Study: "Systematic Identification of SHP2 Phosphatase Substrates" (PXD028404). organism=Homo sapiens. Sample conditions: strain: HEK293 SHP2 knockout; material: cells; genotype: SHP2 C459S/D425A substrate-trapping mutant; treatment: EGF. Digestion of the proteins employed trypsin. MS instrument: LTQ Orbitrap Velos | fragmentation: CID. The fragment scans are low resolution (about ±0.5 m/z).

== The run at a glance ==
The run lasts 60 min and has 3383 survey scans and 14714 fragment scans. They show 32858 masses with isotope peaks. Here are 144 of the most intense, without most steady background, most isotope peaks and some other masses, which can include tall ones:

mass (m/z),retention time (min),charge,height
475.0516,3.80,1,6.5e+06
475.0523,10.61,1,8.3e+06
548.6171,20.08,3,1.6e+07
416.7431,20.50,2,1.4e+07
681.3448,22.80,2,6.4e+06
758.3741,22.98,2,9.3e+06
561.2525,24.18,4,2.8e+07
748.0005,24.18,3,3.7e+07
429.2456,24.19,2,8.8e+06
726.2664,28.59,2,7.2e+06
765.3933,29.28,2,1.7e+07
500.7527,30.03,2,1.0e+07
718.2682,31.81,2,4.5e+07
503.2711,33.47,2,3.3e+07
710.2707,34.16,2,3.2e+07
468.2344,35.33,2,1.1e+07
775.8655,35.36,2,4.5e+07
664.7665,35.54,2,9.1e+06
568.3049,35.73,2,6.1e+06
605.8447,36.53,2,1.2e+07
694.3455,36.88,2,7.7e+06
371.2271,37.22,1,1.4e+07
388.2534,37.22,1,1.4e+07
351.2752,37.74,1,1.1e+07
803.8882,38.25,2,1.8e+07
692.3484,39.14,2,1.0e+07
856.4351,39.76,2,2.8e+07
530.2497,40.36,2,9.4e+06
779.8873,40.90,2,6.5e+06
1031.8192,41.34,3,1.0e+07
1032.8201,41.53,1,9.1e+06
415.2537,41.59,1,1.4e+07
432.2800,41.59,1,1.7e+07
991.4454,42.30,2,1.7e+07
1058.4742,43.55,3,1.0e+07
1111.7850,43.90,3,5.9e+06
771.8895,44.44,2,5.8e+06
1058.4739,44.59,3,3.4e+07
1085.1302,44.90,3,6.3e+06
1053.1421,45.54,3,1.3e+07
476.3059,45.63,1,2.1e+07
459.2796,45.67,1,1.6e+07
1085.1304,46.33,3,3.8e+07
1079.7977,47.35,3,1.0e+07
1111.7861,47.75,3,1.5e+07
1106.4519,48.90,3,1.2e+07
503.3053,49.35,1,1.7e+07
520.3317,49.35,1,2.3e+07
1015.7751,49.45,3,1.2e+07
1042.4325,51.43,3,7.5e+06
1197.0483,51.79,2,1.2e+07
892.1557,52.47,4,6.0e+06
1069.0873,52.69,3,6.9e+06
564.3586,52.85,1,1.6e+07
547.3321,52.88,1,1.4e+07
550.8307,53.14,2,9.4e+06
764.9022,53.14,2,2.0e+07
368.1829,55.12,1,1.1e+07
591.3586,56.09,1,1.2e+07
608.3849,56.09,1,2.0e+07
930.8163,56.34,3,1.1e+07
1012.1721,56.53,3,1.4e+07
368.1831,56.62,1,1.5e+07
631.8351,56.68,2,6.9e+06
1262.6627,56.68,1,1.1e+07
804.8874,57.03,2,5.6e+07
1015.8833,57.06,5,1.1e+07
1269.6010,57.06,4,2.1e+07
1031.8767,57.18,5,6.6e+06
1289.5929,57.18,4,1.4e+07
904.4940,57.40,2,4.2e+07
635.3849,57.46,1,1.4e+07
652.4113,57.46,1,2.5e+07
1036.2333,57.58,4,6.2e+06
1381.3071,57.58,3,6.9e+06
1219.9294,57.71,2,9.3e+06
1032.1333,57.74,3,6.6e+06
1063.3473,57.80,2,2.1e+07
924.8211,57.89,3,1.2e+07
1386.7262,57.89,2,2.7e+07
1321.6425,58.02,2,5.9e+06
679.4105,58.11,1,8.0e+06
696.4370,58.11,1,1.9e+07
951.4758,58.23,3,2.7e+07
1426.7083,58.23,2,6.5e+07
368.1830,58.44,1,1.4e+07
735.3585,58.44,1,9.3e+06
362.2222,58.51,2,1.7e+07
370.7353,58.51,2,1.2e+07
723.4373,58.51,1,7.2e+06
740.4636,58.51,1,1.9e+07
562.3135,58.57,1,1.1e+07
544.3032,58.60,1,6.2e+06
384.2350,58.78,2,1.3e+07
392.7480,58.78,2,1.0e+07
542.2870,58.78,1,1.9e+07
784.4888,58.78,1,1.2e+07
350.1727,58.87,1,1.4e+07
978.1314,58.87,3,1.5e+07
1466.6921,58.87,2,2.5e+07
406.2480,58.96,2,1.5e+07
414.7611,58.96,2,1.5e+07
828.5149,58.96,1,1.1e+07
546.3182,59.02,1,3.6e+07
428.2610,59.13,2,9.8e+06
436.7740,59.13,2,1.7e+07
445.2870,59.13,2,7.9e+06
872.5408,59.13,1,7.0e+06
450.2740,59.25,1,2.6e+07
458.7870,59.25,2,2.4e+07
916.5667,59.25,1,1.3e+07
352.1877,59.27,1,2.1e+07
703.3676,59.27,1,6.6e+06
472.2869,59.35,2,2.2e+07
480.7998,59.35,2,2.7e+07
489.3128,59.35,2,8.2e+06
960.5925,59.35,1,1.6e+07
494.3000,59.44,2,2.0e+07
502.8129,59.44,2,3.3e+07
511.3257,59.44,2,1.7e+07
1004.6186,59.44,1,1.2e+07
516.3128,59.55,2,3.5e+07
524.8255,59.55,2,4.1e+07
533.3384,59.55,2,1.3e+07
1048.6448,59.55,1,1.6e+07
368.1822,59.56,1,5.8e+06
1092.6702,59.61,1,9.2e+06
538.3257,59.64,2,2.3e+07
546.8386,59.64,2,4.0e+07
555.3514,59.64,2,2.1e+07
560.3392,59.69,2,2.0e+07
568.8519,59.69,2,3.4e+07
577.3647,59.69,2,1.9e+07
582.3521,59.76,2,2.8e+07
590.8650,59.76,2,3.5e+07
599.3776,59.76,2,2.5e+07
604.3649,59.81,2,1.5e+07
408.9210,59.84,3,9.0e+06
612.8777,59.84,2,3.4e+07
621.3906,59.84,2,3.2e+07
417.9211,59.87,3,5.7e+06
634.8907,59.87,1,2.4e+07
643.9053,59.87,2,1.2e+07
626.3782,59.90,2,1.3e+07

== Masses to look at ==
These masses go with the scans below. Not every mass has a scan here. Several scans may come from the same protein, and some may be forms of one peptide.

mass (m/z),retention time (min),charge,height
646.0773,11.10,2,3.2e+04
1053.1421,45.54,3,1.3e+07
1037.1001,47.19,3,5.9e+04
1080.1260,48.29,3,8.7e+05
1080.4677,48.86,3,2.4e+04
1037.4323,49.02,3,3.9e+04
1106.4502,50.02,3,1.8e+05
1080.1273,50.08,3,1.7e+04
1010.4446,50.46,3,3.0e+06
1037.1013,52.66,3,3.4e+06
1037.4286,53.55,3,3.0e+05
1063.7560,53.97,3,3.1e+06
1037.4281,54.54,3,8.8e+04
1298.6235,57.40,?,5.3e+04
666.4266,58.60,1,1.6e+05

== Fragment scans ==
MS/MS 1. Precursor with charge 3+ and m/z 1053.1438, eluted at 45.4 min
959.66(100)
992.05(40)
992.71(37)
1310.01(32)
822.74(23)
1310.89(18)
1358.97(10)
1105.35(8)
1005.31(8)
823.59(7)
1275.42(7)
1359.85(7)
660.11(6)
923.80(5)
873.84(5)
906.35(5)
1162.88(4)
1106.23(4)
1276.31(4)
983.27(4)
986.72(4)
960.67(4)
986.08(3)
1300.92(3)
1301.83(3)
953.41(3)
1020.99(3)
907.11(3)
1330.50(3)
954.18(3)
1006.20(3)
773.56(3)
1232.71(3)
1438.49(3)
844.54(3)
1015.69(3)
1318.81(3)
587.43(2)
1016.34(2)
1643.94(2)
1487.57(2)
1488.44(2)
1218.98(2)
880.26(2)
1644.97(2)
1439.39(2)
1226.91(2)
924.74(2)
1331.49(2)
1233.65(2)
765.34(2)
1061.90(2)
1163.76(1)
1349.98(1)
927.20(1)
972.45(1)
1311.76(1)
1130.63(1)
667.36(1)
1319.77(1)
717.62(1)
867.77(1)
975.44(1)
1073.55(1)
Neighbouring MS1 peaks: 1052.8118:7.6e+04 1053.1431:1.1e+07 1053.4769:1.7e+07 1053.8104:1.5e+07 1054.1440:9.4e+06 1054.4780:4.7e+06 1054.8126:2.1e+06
First choice: IAPC(cam)PS(ph)QDSLYSDPLDSTSAQAGEGVQRK
Confidence in the match: 0.75
Alternative assignments: IAPC(cam)PSQDS(ph)LYSDPLDSTSAQAGEGVQRK (confidence 0.10); IAPC(cam)PSQDSLY(ph)SDPLDSTSAQAGEGVQRK (confidence 0.10)
Protein: Docking protein 1 (DOK1, Q99704)
Explained peaks (first sequence): 587.43 (y5), 773.56 (y7), 822.74 (y16²⁺), 844.54 (y8), 923.80 (y18²⁺), 959.66 (y26³⁺), 992.05 (y27³⁺), 1105.35 (y21²⁺), 1162.88 (y22²⁺), 1310.01 (y24²⁺), 1318.81 (y13), 1319.77 (y13 M+1), 1358.97 (y25²⁺), 1643.94 (y16), 1644.97 (y16 M+1)

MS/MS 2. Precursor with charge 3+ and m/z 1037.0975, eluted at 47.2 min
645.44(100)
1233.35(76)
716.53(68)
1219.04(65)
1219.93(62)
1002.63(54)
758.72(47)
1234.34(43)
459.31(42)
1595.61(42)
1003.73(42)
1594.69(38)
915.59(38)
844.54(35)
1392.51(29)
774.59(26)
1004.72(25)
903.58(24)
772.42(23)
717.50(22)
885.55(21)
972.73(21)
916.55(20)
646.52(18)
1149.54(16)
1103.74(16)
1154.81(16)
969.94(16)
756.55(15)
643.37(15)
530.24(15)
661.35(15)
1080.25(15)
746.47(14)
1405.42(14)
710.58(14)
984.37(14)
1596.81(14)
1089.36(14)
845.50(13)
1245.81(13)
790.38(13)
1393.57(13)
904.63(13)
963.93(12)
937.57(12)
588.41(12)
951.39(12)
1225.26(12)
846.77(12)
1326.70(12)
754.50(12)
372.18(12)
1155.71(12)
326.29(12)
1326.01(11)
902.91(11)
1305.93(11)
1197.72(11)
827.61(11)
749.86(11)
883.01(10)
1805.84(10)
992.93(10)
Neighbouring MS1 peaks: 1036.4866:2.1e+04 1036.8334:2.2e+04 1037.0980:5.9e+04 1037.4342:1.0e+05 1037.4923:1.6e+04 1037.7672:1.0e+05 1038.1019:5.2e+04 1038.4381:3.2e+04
First choice: IAPC(cam)PSQDS(ph)LY(ph)SDPLDSTSAQAGEGVQR
Confidence in the match: 0.25
Alternative assignments: IAPC(cam)PS(ph)QDSLY(ph)SDPLDSTSAQAGEGVQR (confidence 0.20); IAPC(cam)PS(ph)QDS(ph)LYSDPLDSTSAQAGEGVQR (confidence 0.20); IAPC(cam)PSQDS(ph)LYS(ph)DPLDSTSAQAGEGVQR (confidence 0.10)
Protein: Docking protein 1 (DOK1, Q99704), if the peptide is right
Explained peaks (first sequence): 459.31 (y4), 588.41 (y5), 645.44 (y6), 646.52 (y6 M+1), 716.53 (y7), 717.50 (y7 M+1), 754.50 (b7), 758.72 (y15²⁺), 844.54 (y8), 845.50 (y8 M+1), 846.77 (b14²⁺), 902.91 (b15²⁺), 915.59 (y9), 916.55 (y9 M+1), 1002.63 (y10), 1003.73 (y10 M+1), 1103.74 (y11), 1149.54 (b10), 1197.72 (b21²⁺), 1233.35 (b22²⁺), 1305.93 (b25-H3PO4²⁺), 1392.51 (b11), 1393.57 (b11 M+1), 1594.69 (b13), 1595.61 (b13 M+1)

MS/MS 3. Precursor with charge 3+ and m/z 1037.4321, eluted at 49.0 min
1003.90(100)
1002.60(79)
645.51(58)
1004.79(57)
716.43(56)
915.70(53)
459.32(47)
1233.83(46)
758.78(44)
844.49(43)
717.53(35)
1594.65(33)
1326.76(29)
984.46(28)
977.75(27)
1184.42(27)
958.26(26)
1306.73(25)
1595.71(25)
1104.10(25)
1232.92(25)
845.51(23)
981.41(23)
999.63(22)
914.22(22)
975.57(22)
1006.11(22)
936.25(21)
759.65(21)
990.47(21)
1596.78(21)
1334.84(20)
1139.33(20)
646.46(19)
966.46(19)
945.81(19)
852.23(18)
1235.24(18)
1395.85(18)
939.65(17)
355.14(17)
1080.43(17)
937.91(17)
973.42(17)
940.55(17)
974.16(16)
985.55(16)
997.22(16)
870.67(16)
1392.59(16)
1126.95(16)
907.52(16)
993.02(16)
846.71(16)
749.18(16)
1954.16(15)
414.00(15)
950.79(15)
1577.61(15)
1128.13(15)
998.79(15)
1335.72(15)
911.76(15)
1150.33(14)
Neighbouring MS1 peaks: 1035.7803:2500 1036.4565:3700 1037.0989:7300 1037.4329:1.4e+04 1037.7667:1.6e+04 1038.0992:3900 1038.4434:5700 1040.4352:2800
First choice: IAPC(cam)PS(ph)Q(deam)DSLY(ph)SDPLDSTSAQAGEGVQR
Confidence in the match: 0.30
Alternative assignments: IAPC(cam)PS(ph)QDS(ph)LYSDPLDSTSAQAGEGVQR via the M+1 peak (confidence 0.25); IAPC(cam)PSQDS(ph)LY(ph)SDPLDSTSAQAGEGVQR via the M+1 peak (confidence 0.15); IAPC(cam)PS(ph)QDSLY(ph)SDPLDSTSAQAGEGVQR via the M+1 peak (confidence 0.10)
Protein: Docking protein 1 (DOK1, Q99704), if the peptide is right
Explained peaks (first sequence): 459.32 (y4), 645.51 (y6), 646.46 (y6 M+1), 716.43 (y7), 758.78 (y15²⁺), 844.49 (y8), 845.51 (y8 M+1), 915.70 (y9), 981.41 (y18²⁺), 1002.60 (y10), 1006.11 (b18-H3PO4²⁺), 1233.83 (b22²⁺), 1326.76 (b24²⁺), 1395.85 (b26-H2O²⁺), 1577.61 (b13-H2O), 1594.65 (b14-H3PO4)

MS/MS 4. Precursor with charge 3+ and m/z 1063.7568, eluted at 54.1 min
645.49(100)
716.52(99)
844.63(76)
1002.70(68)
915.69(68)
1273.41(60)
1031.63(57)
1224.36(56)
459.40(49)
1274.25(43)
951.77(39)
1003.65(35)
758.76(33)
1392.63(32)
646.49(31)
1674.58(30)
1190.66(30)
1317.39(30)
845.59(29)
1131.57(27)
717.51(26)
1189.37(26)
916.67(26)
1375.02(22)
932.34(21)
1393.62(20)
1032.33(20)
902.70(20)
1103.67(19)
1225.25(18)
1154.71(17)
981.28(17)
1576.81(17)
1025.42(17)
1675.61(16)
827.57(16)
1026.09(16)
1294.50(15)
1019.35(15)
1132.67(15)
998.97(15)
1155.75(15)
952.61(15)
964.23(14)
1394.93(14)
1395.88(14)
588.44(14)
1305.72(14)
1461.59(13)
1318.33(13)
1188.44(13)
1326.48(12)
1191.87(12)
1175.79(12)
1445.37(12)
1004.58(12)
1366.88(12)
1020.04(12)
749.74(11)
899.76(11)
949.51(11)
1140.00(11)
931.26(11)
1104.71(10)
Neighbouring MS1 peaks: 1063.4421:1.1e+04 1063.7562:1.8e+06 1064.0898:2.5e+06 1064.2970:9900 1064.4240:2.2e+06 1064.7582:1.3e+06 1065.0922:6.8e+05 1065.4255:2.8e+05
First choice: IAPC(cam)PS(ph)QDS(ph)LYS(ph)DPLDSTSAQAGEGVQR
Confidence in the match: 0.65
Alternative assignments: IAPC(cam)PS(ph)QDSLY(ph)S(ph)DPLDSTSAQAGEGVQR (confidence 0.10); IAPC(cam)PS(ph)QDS(ph)LY(ph)SDPLDSTSAQAGEGVQR (confidence 0.10)
Protein: Docking protein 1 (DOK1, Q99704)
Explained peaks (first sequence): 459.40 (y4), 588.44 (y5), 645.49 (y6), 646.49 (y6 M+1), 716.52 (y7), 717.51 (y7 M+1), 758.76 (y15²⁺), 827.57 (y8-NH3), 844.63 (y8), 845.59 (y8 M+1), 899.76 (y17²⁺), 915.69 (y9), 916.67 (y9 M+1), 949.51 (b8), 951.77 (b16-H3PO4²⁺), 981.28 (y18²⁺), 1002.70 (y10), 1003.65 (y10 M+1), 1103.67 (y11), 1104.71 (y11 M+1), 1131.57 (b10-H3PO4), 1132.67 (b10-H3PO4 M+1), 1190.66 (y12), 1224.36 (b22-H3PO4²⁺), 1273.41 (b22²⁺), 1305.72 (y13), 1317.39 (b24-H3PO4²⁺ or y23-H2O²⁺), 1326.48 (y23²⁺), 1375.02 (y24²⁺), 1392.63 (b11), 1393.62 (b11 M+1), 1394.93 (b25²⁺), 1461.59 (b12-H3PO4), 1674.58 (b13), 1675.61 (b13 M+1)

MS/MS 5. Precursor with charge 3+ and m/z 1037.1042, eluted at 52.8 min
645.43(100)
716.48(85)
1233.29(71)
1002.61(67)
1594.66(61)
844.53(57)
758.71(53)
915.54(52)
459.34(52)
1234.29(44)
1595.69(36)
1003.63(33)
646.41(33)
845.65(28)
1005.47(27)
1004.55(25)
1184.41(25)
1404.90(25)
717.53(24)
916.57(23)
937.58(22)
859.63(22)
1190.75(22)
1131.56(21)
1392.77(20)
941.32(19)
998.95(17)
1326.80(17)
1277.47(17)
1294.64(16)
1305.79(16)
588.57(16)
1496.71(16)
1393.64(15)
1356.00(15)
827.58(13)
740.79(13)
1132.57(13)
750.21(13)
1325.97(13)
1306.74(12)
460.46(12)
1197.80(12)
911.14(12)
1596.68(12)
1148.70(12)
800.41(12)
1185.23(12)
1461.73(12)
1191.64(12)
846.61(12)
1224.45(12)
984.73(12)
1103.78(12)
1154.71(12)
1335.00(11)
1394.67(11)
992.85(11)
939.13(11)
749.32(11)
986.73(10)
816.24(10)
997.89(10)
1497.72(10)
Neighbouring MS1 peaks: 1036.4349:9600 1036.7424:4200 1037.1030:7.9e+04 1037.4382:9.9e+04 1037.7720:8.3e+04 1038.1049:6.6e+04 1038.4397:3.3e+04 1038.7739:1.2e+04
First choice: IAPC(cam)PS(ph)QDS(ph)LYSDPLDSTSAQAGEGVQR
Confidence in the match: 0.75
Alternative assignments: IAPC(cam)PS(ph)QDSLY(ph)SDPLDSTSAQAGEGVQR (confidence 0.10); IAPC(cam)PSQDS(ph)LY(ph)SDPLDSTSAQAGEGVQR (confidence 0.05)
Protein: Docking protein 1 (DOK1, Q99704)
Explained peaks (first sequence): 459.34 (y4), 460.46 (y4 M+1), 645.43 (y6), 646.41 (y6 M+1), 716.48 (y7), 717.53 (y7 M+1), 758.71 (y15²⁺), 816.24 (y16²⁺), 844.53 (y8), 845.65 (y8 M+1), 859.63 (y17²⁺), 915.54 (y9), 916.57 (y9 M+1), 941.32 (y18²⁺), 997.89 (y19²⁺), 1002.61 (y10), 1003.63 (y10 M+1), 1005.47 (b18-H3PO4²⁺), 1103.78 (y11), 1131.56 (b10-H3PO4), 1132.57 (b10-H3PO4 M+1), 1148.70 (b21-H3PO4²⁺), 1190.75 (y12), 1191.64 (y12 M+1), 1197.80 (b21²⁺), 1233.29 (b22²⁺), 1294.64 (b11-H3PO4), 1305.79 (y13 or b25-H3PO4²⁺), 1496.71 (b13-H3PO4), 1497.72 (b13-H3PO4 M+1), 1594.66 (b13), 1595.69 (b13 M+1)

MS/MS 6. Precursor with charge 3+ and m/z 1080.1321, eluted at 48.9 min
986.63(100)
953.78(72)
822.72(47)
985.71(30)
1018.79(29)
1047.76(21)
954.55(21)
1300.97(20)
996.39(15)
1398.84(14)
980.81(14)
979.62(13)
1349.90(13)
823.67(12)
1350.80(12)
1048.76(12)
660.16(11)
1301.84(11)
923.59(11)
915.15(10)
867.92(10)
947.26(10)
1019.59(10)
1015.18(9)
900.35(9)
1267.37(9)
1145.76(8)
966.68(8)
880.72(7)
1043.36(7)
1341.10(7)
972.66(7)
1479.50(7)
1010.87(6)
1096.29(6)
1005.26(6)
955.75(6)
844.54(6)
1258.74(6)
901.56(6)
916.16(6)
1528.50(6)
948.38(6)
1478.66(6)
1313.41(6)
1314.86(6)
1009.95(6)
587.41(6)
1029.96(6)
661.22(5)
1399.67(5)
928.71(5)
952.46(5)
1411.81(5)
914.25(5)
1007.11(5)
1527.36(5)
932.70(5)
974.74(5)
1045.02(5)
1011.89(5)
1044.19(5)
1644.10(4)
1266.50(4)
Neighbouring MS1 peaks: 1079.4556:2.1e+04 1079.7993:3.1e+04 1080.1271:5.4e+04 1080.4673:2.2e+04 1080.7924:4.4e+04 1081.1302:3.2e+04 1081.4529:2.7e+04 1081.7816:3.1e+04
First choice: IAPC(cam)PS(ph)QDSLYS(ph)DPLDSTSAQAGEGVQRK via the M+1 peak
Confidence in the match: 0.40
Alternative assignments: IAPC(cam)PS(ph)QDS(ph)LYSDPLDSTSAQAGEGVQRK via the M+1 peak (confidence 0.20); IAPC(cam)PS(ph)QDSLY(ph)SDPLDSTSAQAGEGVQRK via the M+1 peak (confidence 0.20); IAPC(cam)PSQDS(ph)LYS(ph)DPLDSTSAQAGEGVQRK via the M+1 peak (confidence 0.05)
Protein: Docking protein 1 (DOK1, Q99704)
Explained peaks (first sequence): 587.41 (y5), 660.16 (y13²⁺), 822.72 (y16²⁺), 844.54 (y8), 900.35 (y25-H3PO4³⁺ or y24³⁺), 953.78 (y26-H3PO4³⁺), 972.66 (y9), 1018.79 (y27³⁺), 1043.36 (y10), 1044.19 (y10 M+1), 1045.02 (y19²⁺), 1096.29 (y21-H3PO4²⁺), 1266.50 (y23²⁺), 1349.90 (y25-H3PO4²⁺ or y24²⁺), 1398.84 (y25²⁺), 1479.50 (b12), 1527.36 (y27²⁺)

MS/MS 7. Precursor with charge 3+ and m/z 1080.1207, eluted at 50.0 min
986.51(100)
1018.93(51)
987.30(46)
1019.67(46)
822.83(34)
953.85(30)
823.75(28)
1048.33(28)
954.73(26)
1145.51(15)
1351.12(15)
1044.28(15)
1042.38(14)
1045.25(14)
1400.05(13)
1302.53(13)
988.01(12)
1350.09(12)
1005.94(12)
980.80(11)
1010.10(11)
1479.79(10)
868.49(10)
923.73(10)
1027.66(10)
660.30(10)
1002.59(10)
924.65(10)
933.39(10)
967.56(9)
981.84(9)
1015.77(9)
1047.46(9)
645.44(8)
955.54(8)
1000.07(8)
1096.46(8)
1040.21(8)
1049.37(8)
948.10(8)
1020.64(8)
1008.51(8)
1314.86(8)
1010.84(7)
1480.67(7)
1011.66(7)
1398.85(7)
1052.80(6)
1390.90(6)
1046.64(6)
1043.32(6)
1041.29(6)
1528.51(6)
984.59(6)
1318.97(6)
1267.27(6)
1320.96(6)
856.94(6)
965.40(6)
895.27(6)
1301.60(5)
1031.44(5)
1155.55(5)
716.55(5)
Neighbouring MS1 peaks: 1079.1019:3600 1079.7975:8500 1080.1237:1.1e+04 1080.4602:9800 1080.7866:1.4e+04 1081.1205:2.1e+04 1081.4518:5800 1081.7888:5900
First choice: IAPC(cam)PS(ph)QDSLY(ph)SDPLDSTSAQ(deam)AGEGVQRK
Confidence in the match: 0.30
Alternative assignments: IAPC(cam)PS(ph)QDSLY(ph)SDPLDSTSAQAGEGVQ(deam)RK (confidence 0.15)
Protein: Docking protein 1 (DOK1, Q99704), if the peptide is right
Explained peaks (first sequence): 660.30 (y13²⁺), 716.55 (y6), 822.83 (y16²⁺), 933.39 (y25³⁺), 986.51 (y26³⁺), 1018.93 (y27³⁺), 1047.46 (prec-H3PO4³⁺), 1145.51 (y21²⁺), 1267.27 (y23²⁺), 1302.53 (y13-NH3)

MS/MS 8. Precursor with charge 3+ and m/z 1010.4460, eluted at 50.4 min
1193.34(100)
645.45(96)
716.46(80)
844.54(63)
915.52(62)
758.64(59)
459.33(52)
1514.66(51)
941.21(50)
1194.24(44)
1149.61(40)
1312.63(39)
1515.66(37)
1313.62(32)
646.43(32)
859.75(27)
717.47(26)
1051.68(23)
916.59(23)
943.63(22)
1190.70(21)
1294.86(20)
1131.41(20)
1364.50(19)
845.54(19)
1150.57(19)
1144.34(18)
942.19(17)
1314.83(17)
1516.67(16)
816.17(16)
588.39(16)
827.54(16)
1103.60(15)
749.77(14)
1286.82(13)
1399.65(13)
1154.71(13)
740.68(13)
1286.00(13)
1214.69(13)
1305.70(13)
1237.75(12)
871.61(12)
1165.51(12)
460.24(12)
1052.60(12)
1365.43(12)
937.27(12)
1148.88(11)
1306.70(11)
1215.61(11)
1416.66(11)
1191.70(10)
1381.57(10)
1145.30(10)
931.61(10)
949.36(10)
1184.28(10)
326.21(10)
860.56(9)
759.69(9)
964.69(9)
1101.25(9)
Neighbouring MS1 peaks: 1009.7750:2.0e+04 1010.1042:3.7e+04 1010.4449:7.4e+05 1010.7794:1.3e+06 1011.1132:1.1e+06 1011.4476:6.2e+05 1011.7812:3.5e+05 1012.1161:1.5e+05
First choice: IAPC(cam)PS(ph)QDSLYSDPLDSTSAQAGEGVQR
Confidence in the match: 0.95
Alternative assignments: none in contention
Protein: Docking protein 1 (DOK1, Q99704)
Explained peaks: 459.33 (y4), 460.24 (y4 M+1), 588.39 (y5), 645.45 (y6), 646.43 (y6 M+1), 716.46 (y7), 717.47 (y7 M+1), 758.64 (y15²⁺), 816.17 (y16²⁺), 827.54 (y8-NH3), 844.54 (y8), 845.54 (y8 M+1), 859.75 (y17²⁺), 871.61 (b16-H3PO4²⁺), 915.52 (y9), 916.59 (y9 M+1), 941.21 (y18²⁺), 949.36 (b8), 1103.60 (y11), 1144.34 (b22-H3PO4²⁺), 1149.61 (b10), 1150.57 (b10 M+1), 1184.28 (b22-H2O²⁺), 1190.70 (y12), 1191.70 (y12 M+1), 1193.34 (b22²⁺), 1214.69 (b11-H3PO4), 1215.61 (b11-H3PO4 M+1), 1294.86 (y24²⁺), 1305.70 (y13), 1306.70 (y13 M+1), 1312.63 (b11), 1313.62 (b11 M+1), 1364.50 (b26²⁺), 1381.57 (b12-H2O), 1399.65 (b12), 1416.66 (b13-H3PO4), 1514.66 (b13), 1515.66 (b13 M+1)

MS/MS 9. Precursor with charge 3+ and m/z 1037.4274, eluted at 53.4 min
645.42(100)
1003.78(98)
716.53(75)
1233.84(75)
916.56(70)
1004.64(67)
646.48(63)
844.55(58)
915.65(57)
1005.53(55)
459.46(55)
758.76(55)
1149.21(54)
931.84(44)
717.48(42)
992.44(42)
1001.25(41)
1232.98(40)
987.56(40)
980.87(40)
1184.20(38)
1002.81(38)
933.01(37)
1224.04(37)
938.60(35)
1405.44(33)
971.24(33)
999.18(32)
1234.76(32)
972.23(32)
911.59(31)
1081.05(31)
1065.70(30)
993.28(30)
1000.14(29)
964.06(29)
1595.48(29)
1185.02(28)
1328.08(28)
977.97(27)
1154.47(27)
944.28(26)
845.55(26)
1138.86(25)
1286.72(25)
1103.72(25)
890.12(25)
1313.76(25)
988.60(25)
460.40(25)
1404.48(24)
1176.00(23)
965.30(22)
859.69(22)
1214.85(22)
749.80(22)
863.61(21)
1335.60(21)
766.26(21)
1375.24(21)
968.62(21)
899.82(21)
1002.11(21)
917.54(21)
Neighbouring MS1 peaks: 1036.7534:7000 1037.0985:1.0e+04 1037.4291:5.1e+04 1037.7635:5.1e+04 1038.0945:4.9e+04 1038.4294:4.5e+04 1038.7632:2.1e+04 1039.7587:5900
First choice: IAPC(cam)PS(ph)QDSLYS(ph)DPLDSTSAQAGEGVQR via the M+1 peak
Confidence in the match: 0.50
Alternative assignments: IAPC(cam)PS(ph)QDSLY(ph)SDPLDSTSAQAGEGVQR via the M+1 peak (confidence 0.15); IAPC(cam)PS(ph)QDSLYSDPLDS(ph)TSAQAGEGVQR via the M+1 peak (confidence 0.10); IAPC(cam)PS(ph)Q(deam)DSLYS(ph)DPLDSTSAQAGEGVQR (confidence 0.05)
Protein: Docking protein 1 (DOK1, Q99704), if the peptide is right
Explained peaks (first sequence): 459.46 (y4), 645.42 (y6), 716.53 (y7), 717.48 (y7 M+1), 758.76 (y15²⁺), 844.55 (y8), 845.55 (y8 M+1), 899.82 (y17²⁺), 911.59 (b16-H3PO4²⁺), 915.65 (y9), 938.60 (b9-H3PO4), 980.87 (y18²⁺), 1002.81 (y10), 1081.05 (y20²⁺), 1103.72 (y11), 1138.86 (y21²⁺), 1184.20 (b22-H3PO4²⁺), 1232.98 (b22²⁺), 1404.48 (b26²⁺)

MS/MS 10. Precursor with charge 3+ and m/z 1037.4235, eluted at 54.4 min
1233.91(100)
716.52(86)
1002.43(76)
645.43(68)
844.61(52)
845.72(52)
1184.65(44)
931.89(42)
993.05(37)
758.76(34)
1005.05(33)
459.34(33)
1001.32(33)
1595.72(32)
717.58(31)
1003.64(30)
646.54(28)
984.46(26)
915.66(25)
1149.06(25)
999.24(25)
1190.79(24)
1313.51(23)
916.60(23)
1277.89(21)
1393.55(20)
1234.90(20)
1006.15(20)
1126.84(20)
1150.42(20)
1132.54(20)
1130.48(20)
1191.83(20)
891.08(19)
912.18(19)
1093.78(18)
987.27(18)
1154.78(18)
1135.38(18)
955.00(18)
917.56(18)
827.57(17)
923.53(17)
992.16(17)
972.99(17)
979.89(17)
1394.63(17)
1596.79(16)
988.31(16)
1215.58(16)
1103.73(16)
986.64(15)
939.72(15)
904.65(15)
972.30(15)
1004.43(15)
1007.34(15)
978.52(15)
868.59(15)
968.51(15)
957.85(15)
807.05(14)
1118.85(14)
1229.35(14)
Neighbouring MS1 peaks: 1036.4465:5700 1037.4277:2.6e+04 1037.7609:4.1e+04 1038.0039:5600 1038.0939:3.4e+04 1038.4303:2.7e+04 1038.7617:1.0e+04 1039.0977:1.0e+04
Against scan 8, the neutral mass is about 80.93 Da heavier. Shared peaks include that scan's y4, y6, y7, y8, y9, y11, y12 and y15²⁺. Moved by the same mass, divided by the ion's charge: that scan's b13 to 1595.72, b22²⁺ to 1233.91.
First choice: IAPC(cam)PS(ph)Q(deam)DSLYS(ph)DPLDSTSAQAGEGVQR
Confidence in the match: 0.90
Alternative assignments: none in contention
Protein: Docking protein 1 (DOK1, Q99704)
Explained peaks: 459.34 (y4), 645.43 (y6), 646.54 (y6 M+1), 716.52 (y7), 717.58 (y7 M+1), 758.76 (y15²⁺), 827.57 (y8-NH3), 844.61 (y8), 912.18 (b16-H3PO4²⁺), 915.66 (y9), 1002.43 (y10), 1005.05 (prec-H3PO4³⁺), 1103.73 (y11), 1132.54 (b10-H2O), 1149.06 (b21-H3PO4²⁺), 1150.42 (b10), 1184.65 (b22-H3PO4²⁺), 1190.79 (y12), 1191.83 (y12 M+1), 1215.58 (b11-H3PO4), 1233.91 (b22²⁺), 1277.89 (b24-H3PO4²⁺ or y23-H2O²⁺), 1313.51 (b11), 1595.72 (b13), 1596.79 (b13 M+1)

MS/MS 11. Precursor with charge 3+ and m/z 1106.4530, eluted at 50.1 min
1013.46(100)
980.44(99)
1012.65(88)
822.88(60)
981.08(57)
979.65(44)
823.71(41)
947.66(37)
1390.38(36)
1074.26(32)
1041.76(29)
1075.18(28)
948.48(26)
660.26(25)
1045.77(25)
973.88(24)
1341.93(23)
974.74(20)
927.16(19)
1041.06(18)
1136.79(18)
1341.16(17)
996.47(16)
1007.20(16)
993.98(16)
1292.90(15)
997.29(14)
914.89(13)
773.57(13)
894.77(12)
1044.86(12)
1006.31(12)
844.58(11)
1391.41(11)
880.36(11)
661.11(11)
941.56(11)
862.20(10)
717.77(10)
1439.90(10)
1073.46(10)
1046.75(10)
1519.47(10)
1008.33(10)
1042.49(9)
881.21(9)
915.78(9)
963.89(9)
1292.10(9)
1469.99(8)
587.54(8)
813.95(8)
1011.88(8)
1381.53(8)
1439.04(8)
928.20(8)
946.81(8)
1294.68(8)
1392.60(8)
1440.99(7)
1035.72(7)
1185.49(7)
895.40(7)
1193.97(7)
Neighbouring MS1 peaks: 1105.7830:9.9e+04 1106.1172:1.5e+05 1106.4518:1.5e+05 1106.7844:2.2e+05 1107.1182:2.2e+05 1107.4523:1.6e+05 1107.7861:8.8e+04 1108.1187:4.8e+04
First choice: IAPC(cam)PS(ph)QDS(ph)LYS(ph)DPLDSTSAQAGEGVQRK
Confidence in the match: 0.50
Alternative assignments: IAPC(cam)PS(ph)QDS(ph)LY(ph)SDPLDSTSAQAGEGVQRK (confidence 0.10); IAPC(cam)PS(ph)QDSLY(ph)S(ph)DPLDSTSAQAGEGVQRK (confidence 0.10); IAPC(cam)PS(ph)QDS(ph)LYSDPLDSTS(ph)AQAGEGVQRK (confidence 0.05)
Protein: Docking protein 1 (DOK1, Q99704), if the peptide is right
Explained peaks (first sequence): 587.54 (y5), 717.77 (y14²⁺), 773.57 (y7), 822.88 (y16²⁺), 844.58 (y8), 880.36 (y17²⁺), 963.89 (y18²⁺), 1012.65 (y27-H3PO4³⁺ or y26³⁺), 1074.26 (prec-H3PO4³⁺), 1185.49 (y21²⁺), 1193.97 (y22-H3PO4²⁺), 1294.68 (b11-H3PO4), 1341.16 (y24-H3PO4²⁺), 1390.38 (y24²⁺), 1439.04 (y25²⁺)

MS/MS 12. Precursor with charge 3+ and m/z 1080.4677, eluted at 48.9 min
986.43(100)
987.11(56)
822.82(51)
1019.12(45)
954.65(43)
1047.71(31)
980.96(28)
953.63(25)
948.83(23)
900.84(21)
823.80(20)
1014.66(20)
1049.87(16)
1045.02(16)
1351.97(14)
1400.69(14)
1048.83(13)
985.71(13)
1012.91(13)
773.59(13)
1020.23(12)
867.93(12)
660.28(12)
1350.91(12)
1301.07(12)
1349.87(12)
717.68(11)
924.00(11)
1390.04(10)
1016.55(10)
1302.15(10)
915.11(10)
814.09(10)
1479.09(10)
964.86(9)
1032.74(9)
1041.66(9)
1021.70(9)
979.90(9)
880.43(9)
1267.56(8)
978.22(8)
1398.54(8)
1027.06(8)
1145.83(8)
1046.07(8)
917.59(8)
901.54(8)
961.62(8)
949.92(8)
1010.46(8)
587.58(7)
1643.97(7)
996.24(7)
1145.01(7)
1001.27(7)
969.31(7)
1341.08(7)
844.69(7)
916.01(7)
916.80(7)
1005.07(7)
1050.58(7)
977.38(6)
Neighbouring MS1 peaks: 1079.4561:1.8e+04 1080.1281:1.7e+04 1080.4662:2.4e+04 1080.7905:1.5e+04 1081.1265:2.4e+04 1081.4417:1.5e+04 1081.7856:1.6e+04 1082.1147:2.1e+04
First choice: IAPC(cam)PS(ph)QDSLYS(ph)DPLDSTSAQAGEGVQRK via the M+2 peak
Confidence in the match: 0.35
Alternative assignments: IAPC(cam)PS(ph)QDSLY(ph)SDPLDSTSAQAGEGVQRK via the M+2 peak (confidence 0.30); IAPC(cam)PS(ph)QDS(ph)LYSDPLDSTSAQAGEGVQRK via the M+2 peak (confidence 0.15)
Protein: Docking protein 1 (DOK1, Q99704), if the peptide is right
Explained peaks (first sequence): 717.68 (y14²⁺), 773.59 (y7), 822.82 (y16²⁺), 880.43 (y17²⁺), 986.43 (y26³⁺), 996.24 (y19-H3PO4²⁺), 1045.02 (y19²⁺), 1145.01 (y21²⁺), 1301.07 (y24-H3PO4²⁺), 1341.08 (y24-H2O²⁺), 1349.87 (y25-H3PO4²⁺ or y24²⁺), 1398.54 (y25²⁺), 1479.09 (y26²⁺), 1643.97 (y16)

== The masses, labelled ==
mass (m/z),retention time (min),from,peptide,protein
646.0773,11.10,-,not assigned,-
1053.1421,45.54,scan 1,IAPC(cam)PS(ph)QDSLYSDPLDSTSAQAGEGVQRK (site uncertain),DOK1
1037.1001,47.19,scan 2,IAPC(cam)PSQDS(ph)LY(ph)SDPLDSTSAQAGEGVQR (only a guess),"DOK1, if the peptide is right"
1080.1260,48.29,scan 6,IAPC(cam)PS(ph)QDSLYS(ph)DPLDSTSAQAGEGVQRK via the M+1 peak (site uncertain),DOK1
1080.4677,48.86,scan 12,IAPC(cam)PS(ph)QDSLYS(ph)DPLDSTSAQAGEGVQRK via the M+2 peak (only a guess),"DOK1, if the peptide is right"
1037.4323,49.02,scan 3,IAPC(cam)PS(ph)Q(deam)DSLY(ph)SDPLDSTSAQAGEGVQR (only a guess),"DOK1, if the peptide is right"
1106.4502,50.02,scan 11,IAPC(cam)PS(ph)QDS(ph)LYS(ph)DPLDSTSAQAGEGVQRK (uncertain),"DOK1, if the peptide is right"
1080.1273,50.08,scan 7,IAPC(cam)PS(ph)QDSLY(ph)SDPLDSTSAQ(deam)AGEGVQRK (only a guess),"DOK1, if the peptide is right"
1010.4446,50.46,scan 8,IAPC(cam)PS(ph)QDSLYSDPLDSTSAQAGEGVQR,DOK1
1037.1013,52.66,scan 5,IAPC(cam)PS(ph)QDS(ph)LYSDPLDSTSAQAGEGVQR (site uncertain),DOK1
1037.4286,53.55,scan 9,IAPC(cam)PS(ph)QDSLYS(ph)DPLDSTSAQAGEGVQR via the M+1 peak (uncertain),"DOK1, if the peptide is right"
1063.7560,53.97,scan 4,IAPC(cam)PS(ph)QDS(ph)LYS(ph)DPLDSTSAQAGEGVQR (site uncertain),DOK1
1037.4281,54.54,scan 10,IAPC(cam)PS(ph)Q(deam)DSLYS(ph)DPLDSTSAQAGEGVQR,DOK1
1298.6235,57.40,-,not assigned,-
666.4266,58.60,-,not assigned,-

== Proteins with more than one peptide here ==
- Scans 1, 4, 5, 6, 8 and 10: 2 peptides of Docking protein 1 (DOK1, Q99704). These scans cover residues 305-333 of its 481 residues. Scans 2, 3, 7, 9, 11 and 12 may belong here too.